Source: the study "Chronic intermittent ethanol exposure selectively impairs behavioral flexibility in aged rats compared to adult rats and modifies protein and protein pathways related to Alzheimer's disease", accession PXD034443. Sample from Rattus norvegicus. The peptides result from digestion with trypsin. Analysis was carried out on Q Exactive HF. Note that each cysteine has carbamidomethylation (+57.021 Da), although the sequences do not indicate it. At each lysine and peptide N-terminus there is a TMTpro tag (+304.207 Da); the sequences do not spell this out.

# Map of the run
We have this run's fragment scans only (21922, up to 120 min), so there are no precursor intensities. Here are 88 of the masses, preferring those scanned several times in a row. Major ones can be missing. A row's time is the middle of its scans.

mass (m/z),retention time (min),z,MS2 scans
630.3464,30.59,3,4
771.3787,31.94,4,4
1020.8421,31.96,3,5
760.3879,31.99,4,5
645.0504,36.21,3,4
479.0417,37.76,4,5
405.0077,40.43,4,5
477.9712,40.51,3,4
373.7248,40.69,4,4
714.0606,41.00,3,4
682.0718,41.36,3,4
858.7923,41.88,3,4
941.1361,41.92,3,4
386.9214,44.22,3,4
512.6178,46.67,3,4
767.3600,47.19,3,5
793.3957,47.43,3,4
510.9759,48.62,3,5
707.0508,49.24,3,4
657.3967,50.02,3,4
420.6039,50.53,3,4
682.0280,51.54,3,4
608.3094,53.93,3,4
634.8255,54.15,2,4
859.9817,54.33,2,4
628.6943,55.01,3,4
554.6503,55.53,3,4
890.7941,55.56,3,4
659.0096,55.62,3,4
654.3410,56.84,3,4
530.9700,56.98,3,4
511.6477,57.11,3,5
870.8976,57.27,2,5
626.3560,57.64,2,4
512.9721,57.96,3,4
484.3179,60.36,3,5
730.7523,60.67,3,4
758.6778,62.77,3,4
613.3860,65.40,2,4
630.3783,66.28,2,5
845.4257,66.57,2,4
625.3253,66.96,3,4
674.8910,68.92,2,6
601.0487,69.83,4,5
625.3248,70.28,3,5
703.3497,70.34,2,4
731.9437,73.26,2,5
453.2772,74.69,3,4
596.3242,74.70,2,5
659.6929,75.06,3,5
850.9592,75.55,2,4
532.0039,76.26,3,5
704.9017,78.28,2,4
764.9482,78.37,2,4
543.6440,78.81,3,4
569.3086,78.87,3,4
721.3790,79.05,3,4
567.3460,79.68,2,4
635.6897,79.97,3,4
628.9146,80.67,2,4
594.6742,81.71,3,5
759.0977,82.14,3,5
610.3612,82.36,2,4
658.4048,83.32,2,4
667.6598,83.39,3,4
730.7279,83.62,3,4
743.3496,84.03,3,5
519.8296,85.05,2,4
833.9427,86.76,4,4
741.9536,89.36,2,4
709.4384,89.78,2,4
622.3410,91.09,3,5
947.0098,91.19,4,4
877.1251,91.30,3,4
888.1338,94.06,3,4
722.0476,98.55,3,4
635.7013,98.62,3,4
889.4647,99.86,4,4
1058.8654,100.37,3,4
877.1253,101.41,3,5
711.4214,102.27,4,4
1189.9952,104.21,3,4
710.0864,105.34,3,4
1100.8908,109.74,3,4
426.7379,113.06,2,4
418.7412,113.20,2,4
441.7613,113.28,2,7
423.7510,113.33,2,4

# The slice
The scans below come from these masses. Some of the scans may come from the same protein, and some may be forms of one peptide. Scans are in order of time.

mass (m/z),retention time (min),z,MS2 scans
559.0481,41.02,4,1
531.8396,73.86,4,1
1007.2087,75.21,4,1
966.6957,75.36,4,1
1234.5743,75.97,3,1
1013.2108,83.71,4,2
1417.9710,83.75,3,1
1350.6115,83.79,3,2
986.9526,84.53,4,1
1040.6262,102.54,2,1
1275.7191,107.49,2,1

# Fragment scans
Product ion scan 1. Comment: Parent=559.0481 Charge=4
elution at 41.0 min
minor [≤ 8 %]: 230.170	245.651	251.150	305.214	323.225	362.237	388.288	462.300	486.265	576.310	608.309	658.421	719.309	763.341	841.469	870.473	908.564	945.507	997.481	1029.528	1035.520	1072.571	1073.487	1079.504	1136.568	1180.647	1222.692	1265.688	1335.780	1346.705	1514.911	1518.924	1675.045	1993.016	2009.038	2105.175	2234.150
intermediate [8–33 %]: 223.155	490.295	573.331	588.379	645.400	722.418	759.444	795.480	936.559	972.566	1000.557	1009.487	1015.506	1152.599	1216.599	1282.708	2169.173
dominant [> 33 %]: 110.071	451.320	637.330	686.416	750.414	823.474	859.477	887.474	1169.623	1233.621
Candidate: GQM[+15.9949]LHIPTM[+15.9949]ENGHK
Conf.: 0.99
Assigned peaks:
- 110.071: imm. H
- 223.155: int. LH-CO
- 251.150: int. LH
- 305.214: cleaved tag
- 362.237: b1
- 451.320: y1
- 462.300: a2
- 490.295: b2
- 573.331: b3-CH4SO
- 588.379: y2
- 608.309: y8-H2O++
- 637.330: b3
- 645.400: y3
- 686.416: b4-CH4SO
- 722.418: a4
- 750.414: b4
- 759.444: y4
- 823.474: b5-CH4SO
- 859.477: a5
- 870.473: y5-H2O
- 887.474: b5
- 936.559: b6-CH4SO
- 972.566: a6
- 1000.557: b6
- 1035.520: y6
- 1072.571: y7-CH4SO
- 1136.568: y7
- 1169.623: y8-CH4SO
- 1180.647: b8-H2O
- 1216.599: y8-NH3
- 1233.621: y8
- 1282.708: y9-CH4SO
- 1346.705: y9

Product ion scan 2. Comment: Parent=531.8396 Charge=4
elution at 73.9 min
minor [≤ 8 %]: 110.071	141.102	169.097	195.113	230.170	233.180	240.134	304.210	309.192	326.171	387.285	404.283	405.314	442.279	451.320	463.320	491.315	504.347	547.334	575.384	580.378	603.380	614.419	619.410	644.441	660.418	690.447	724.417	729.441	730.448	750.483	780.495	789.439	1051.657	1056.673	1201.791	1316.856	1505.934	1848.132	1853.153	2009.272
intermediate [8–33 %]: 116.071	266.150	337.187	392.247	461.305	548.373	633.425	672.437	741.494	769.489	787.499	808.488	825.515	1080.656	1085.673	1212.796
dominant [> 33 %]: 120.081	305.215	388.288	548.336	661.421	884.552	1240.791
Candidate: SVGLFKPPAAKP
Conf.: 0.99
Assigned peaks:
- 116.071: y1
- 120.081: imm. F
- 141.102: int. PA-CO
- 169.097: int. PA
- 195.113: int. PP
- 240.134: int. PAA
- 266.150: int. PPA
- 305.215: cleaved tag
- 337.187: int. PPAA
- 392.247: b1
- 463.320: a2
- 491.315: b2
- 504.347: int. AK
- 548.336: b3
- 548.373: y2
- 575.384: int. AAK
- 580.378: int. FK
- 619.410: y3
- 633.425: a4
- 660.418: b7-H2O++
- 661.421: b4
- 672.437: y4-H2O
- 690.447: y4
- 750.483: int. GLFK
- 769.489: int. PPAAK
- 780.495: y9-NH3++
- 787.499: y5
- 808.488: b5
- 884.552: y6
- 1212.796: a6
- 1240.791: b6
- 1316.856: y7
- 1505.934: b9
- 2009.272: b11

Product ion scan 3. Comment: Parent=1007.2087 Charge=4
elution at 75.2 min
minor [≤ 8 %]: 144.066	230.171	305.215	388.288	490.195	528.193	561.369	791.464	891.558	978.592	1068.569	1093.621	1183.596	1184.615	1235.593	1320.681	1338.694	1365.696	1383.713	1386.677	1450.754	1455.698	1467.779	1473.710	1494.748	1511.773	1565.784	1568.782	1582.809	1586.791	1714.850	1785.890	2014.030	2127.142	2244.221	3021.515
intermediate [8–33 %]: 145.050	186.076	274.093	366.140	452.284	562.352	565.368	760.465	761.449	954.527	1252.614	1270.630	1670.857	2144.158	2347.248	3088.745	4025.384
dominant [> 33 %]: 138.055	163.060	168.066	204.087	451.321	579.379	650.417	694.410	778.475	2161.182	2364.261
Candidate: FLEPYNDSIQAQK plus an N-glycan near 1865 Da; its composition is open
Conf.: 0.90
Assigned peaks:
- 138.055: HexNAc fragment
- 144.066: HexNAc fragment
- 168.066: HexNAc-2H2O
- 186.076: HexNAc-H2O
- 204.087: HexNAc
- 305.215: cleaved tag
- 366.140: HexHexNAc
- 451.321: y1
- 452.284: b1
- 490.195: int. PYND
- 528.193: Hex2HexNAc
- 561.369: y2-H2O
- 562.352: y2-NH3
- 565.368: b2
- 579.379: y2
- 650.417: y3
- 694.410: b3
- 760.465: y4-H2O
- 761.449: y4-NH3
- 778.475: y4
- 791.464: b4
- 891.558: y5
- 954.527: b5
- 978.592: y6
- 1068.569: b6
- 1093.621: y7
- 1183.596: b7
- 1252.614: b8-H2O
- 1270.630: b8
- 1365.696: b9-H2O
- 1383.713: b9
- 1450.754: y10-NH3
- 1467.779: y10
- 1494.748: b10-NH3
- 1511.773: b10
- 1565.784: b11-NH3
- 1582.809: b11
- 2161.182: Y0
- 2364.261: Y1

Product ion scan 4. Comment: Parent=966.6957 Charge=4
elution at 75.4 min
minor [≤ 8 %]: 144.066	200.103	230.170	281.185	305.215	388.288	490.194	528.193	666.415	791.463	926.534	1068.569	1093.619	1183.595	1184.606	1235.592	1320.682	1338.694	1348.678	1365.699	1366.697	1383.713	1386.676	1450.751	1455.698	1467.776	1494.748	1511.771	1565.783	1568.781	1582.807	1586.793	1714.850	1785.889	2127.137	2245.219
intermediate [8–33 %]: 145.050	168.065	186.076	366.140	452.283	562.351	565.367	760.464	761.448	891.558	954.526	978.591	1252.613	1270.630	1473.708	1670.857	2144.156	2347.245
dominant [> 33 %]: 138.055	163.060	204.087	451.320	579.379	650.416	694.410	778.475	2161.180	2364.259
Candidate: FLEPYN[+1702.5813]DSIQAQK
Conf.: 0.90
Assigned peaks:
- 138.055: HexNAc fragment
- 144.066: HexNAc fragment
- 168.065: HexNAc-2H2O
- 186.076: HexNAc-H2O
- 200.103: int. QA
- 204.087: HexNAc
- 305.215: cleaved tag
- 366.140: HexHexNAc
- 451.320: y1
- 452.283: b1
- 490.194: int. PYND
- 528.193: Hex2HexNAc
- 562.351: y2-NH3
- 565.367: b2
- 579.379: y2
- 650.416: y3
- 666.415: a3
- 694.410: b3
- 760.464: y4-H2O
- 761.448: y4-NH3
- 778.475: y4
- 791.463: b4
- 891.558: y5
- 926.534: a5
- 954.526: b5
- 978.591: y6
- 1068.569: b6
- 1093.619: y7
- 1183.595: b7
- 1252.613: b8-H2O
- 1270.630: b8
- 1365.699: b9-H2O
- 1366.697: b9-NH3
- 1383.713: b9
- 1450.751: y10-NH3
- 1467.776: y10
- 1494.748: b10-NH3
- 1511.771: b10
- 1565.783: b11-NH3
- 1582.807: b11
- 2161.180: Y0
- 2364.259: Y1

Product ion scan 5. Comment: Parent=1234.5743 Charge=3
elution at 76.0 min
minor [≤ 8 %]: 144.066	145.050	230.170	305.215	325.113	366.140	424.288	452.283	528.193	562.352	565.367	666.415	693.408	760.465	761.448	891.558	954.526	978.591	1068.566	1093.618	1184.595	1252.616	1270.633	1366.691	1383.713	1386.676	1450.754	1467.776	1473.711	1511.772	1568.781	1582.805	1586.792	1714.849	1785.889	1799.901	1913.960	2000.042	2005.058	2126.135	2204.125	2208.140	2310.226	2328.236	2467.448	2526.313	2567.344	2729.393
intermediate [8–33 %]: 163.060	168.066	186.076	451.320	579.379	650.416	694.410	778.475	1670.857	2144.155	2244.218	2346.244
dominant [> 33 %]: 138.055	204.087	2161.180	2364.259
Candidate: FLEPYN[+1540.5285]DSIQAQK
Conf.: 0.90
Assigned peaks:
- 138.055: HexNAc fragment
- 144.066: HexNAc fragment
- 168.066: HexNAc-2H2O
- 186.076: HexNAc-H2O
- 204.087: HexNAc
- 305.215: cleaved tag
- 366.140: HexHexNAc
- 424.288: a1
- 451.320: y1
- 452.283: b1
- 528.193: Hex2HexNAc
- 562.352: y2-NH3
- 565.367: b2
- 579.379: y2
- 650.416: y3
- 666.415: a3
- 694.410: b3
- 760.465: y4-H2O
- 761.448: y4-NH3
- 778.475: y4
- 891.558: y5
- 954.526: b5
- 978.591: y6
- 1068.566: b6
- 1093.618: y7
- 1252.616: b8-H2O
- 1270.633: b8
- 1366.691: b9-NH3
- 1383.713: b9
- 1450.754: y10-NH3
- 1467.776: y10
- 1511.772: b10
- 1582.805: b11
- 2161.180: Y0
- 2364.259: Y1
- 2567.344: Y2
- 2729.393: Y3

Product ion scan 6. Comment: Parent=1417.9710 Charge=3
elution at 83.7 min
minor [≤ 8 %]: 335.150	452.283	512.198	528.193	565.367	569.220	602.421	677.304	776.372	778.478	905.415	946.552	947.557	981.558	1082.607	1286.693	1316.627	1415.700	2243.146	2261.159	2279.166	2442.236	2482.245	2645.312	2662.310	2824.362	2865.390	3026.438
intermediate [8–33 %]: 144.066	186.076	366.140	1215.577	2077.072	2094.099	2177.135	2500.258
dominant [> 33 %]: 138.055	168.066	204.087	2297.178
Candidate: FLNVTPNVEVNVECR with an N-glycan of about 2158 Da, composition not settled
Conf.: 0.90
Assigned peaks:
- 138.055: HexNAc fragment
- 144.066: HexNAc fragment
- 168.066: HexNAc-2H2O
- 186.076: HexNAc-H2O
- 204.087: HexNAc
- 335.150: y2
- 366.140: HexHexNAc
- 452.283: b1
- 528.193: Hex2HexNAc
- 565.367: b2
- 677.304: y5
- 776.372: y6
- 778.478: b4
- 905.415: y7
- 1215.577: y10
- 1316.627: y11
- 1415.700: y12
- 2094.099: Y0
- 2297.178: Y1
- 2500.258: Y2
- 2662.310: Y3
- 2824.362: Y4

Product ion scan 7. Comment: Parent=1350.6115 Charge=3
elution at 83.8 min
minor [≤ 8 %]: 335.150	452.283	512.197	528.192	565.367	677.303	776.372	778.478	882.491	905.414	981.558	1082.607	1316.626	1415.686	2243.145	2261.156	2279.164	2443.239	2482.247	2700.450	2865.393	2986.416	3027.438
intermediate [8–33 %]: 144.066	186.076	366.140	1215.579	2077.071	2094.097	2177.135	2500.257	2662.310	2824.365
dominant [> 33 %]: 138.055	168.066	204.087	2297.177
Candidate: FLNVTPNVEVNVECR plus an N-glycan near 1956 Da; its composition is open
Conf.: 0.90
Assigned peaks:
- 138.055: HexNAc fragment
- 144.066: HexNAc fragment
- 168.066: HexNAc-2H2O
- 186.076: HexNAc-H2O
- 204.087: HexNAc
- 335.150: y2
- 366.140: HexHexNAc
- 452.283: b1
- 512.197: HexHexNAcFuc
- 528.192: Hex2HexNAc
- 565.367: b2
- 677.303: y5
- 776.372: y6
- 778.478: b4
- 905.414: y7
- 1215.579: y10
- 1316.626: y11
- 1415.686: y12
- 2094.097: Y0
- 2297.177: Y1
- 2443.239: Y1+Fuc
- 2500.257: Y2
- 2662.310: Y3
- 2824.365: Y4
- 2986.416: Y5

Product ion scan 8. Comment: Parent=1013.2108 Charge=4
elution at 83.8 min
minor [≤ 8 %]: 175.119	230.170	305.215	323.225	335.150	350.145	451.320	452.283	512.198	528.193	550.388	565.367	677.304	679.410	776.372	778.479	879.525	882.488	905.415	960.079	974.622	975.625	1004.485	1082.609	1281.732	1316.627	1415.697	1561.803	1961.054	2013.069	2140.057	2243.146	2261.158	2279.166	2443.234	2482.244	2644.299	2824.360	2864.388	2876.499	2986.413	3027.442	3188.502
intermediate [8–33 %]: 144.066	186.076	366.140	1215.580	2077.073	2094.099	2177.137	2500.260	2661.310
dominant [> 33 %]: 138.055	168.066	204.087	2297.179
Candidate: FLNVTPNVEVNVECR, glycosylated (about 1956 Da of glycan, composition uncertain)
Conf.: 0.90
Assigned peaks:
- 138.055: HexNAc fragment
- 144.066: HexNAc fragment
- 168.066: HexNAc-2H2O
- 175.119: y1
- 186.076: HexNAc-H2O
- 204.087: HexNAc
- 305.215: cleaved tag
- 335.150: y2
- 366.140: HexHexNAc
- 452.283: b1
- 512.198: HexHexNAcFuc
- 528.193: Hex2HexNAc
- 565.367: b2
- 677.304: y5
- 679.410: b3
- 776.372: y6
- 778.479: b4
- 879.525: b5
- 905.415: y7
- 1004.485: y8
- 1215.580: y10
- 1316.627: y11
- 1415.697: y12
- 2094.099: Y0
- 2297.179: Y1
- 2443.234: Y1+Fuc
- 2500.260: Y2
- 2824.360: Y4
- 2986.413: Y5

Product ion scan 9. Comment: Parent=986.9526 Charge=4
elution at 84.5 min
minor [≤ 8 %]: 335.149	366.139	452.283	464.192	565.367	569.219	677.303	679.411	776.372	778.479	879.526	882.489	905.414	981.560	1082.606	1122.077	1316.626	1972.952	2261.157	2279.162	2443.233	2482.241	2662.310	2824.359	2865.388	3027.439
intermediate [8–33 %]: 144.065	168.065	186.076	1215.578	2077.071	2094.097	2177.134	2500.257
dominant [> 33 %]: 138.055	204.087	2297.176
Candidate: FLN[+1850.6926]VTPNVEVNVECR
Conf.: 0.90
Assigned peaks:
- 138.055: HexNAc fragment
- 144.065: HexNAc fragment
- 168.065: HexNAc-2H2O
- 186.076: HexNAc-H2O
- 204.087: HexNAc
- 335.149: y2
- 366.139: HexHexNAc
- 452.283: b1
- 464.192: y3
- 565.367: b2
- 677.303: y5
- 679.411: b3
- 776.372: y6
- 778.479: b4
- 879.526: b5
- 905.414: y7
- 1215.578: y10
- 1316.626: y11
- 2094.097: Y0
- 2297.176: Y1
- 2443.233: Y1+Fuc
- 2500.257: Y2
- 2662.310: Y3
- 2824.359: Y4

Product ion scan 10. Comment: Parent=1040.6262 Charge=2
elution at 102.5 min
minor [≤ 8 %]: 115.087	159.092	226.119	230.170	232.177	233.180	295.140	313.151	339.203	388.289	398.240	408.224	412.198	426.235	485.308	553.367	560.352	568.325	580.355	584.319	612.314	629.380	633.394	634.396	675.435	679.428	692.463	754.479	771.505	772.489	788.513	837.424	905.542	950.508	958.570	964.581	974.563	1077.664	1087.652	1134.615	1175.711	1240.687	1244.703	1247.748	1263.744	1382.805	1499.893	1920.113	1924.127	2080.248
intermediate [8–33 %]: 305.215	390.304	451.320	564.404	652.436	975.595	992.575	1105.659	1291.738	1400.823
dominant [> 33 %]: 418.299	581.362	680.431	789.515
Candidate: LYVPQSLWPQIK
Conf.: 0.99
Assigned peaks:
- 159.092: imm. W
- 226.119: int. PQ
- 295.140: int. PQS-H2O
- 305.215: cleaved tag
- 313.151: int. PQS
- 339.203: int. PQI
- 390.304: a1
- 412.198: int. WPQ
- 418.299: b1
- 426.235: int. PQSL
- 451.320: y1
- 553.367: a2
- 564.404: y2
- 581.362: b2
- 612.314: int. PQSLW
- 652.436: a3
- 675.435: y3-NH3
- 680.431: b3
- 692.463: y3
- 771.505: y4-H2O
- 772.489: y4-NH3
- 789.515: y4
- 905.542: b5
- 958.570: y5-NH3
- 964.581: a6
- 974.563: b6-H2O
- 975.595: y5
- 992.575: b6
- 1077.664: a7
- 1087.652: b7-H2O
- 1105.659: b7
- 1175.711: y7
- 1263.744: a8
- 1291.738: b8
- 1382.805: y9-H2O
- 1400.823: y9
- 1499.893: y10
- 2080.248: prec

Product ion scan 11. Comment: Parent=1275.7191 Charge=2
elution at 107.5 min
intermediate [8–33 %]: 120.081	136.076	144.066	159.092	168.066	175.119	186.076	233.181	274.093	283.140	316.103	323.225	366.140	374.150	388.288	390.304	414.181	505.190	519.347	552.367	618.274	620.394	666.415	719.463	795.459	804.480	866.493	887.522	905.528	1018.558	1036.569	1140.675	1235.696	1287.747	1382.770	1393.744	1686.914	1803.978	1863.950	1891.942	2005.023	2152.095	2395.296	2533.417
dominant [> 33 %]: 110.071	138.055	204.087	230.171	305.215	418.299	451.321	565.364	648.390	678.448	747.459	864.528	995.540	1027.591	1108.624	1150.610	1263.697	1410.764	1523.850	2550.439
Candidate: ITEVGTMNLFLYWINK
Conf.: 0.99
Assigned peaks:
- 120.081: imm. F
- 136.076: imm. Y
- 159.092: imm. W
- 305.215: cleaved tag
- 390.304: a1
- 418.299: b1
- 451.321: y1
- 519.347: b2
- 565.364: y2
- 620.394: a3
- 648.390: b3
- 678.448: y3
- 719.463: a4
- 747.459: b4
- 804.480: b5
- 864.528: y4
- 887.522: b6-H2O
- 905.528: b6
- 1018.558: b7-H2O
- 1027.591: y5
- 1036.569: b7
- 1140.675: y6
- 1150.610: b8
- 1235.696: a9
- 1263.697: b9
- 1287.747: y7
- 1382.770: a10
- 1393.744: b10-NH3
- 1410.764: b10
- 1523.850: b11
- 1686.914: b12
- 1803.978: y12
- 2550.439: prec

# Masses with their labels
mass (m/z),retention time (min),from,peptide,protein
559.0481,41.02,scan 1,GQM[+15.9949]LHIPTM[+15.9949]ENGHK,Bcat1
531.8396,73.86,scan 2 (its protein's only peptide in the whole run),SVGLFKPPAAKP,Fam210b (rests on one peptide)
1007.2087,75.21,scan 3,"FLEPYNDSIQAQK with an N-glycan of about 1865 Da, composition not settled",Atp1b2
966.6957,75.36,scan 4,FLEPYN[+1702.5813]DSIQAQK,Atp1b2
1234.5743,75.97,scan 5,FLEPYN[+1540.5285]DSIQAQK,Atp1b2
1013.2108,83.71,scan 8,FLNVTPNVEVNVECR plus an N-glycan near 1956 Da; its composition is open,Atp1b2
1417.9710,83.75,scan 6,"FLNVTPNVEVNVECR with an N-glycan of about 2158 Da, composition not settled",Atp1b2
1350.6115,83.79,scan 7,"FLNVTPNVEVNVECR, glycosylated (about 1956 Da of glycan, composition uncertain)",Atp1b2
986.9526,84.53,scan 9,FLN[+1850.6926]VTPNVEVNVECR,Atp1b2
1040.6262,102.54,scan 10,LYVPQSLWPQIK,Aldh4a1
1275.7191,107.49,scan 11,ITEVGTMNLFLYWINK,Bcat1

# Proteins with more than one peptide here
- Scans 1 and 11: 2 peptides of Branched-chain-amino-acid aminotransferase, cytosolic (Bcat1, P54690). These scans cover residues 280-295 and 372-385 of its 411 residues.
- Scans 3, 4, 5, 6, 7, 8 and 9: 2 peptides of Sodium/potassium-transporting ATPase subunit beta-2 (Atp1b2, P13638). These scans cover residues 113-125 and 248-262 of its 290 residues.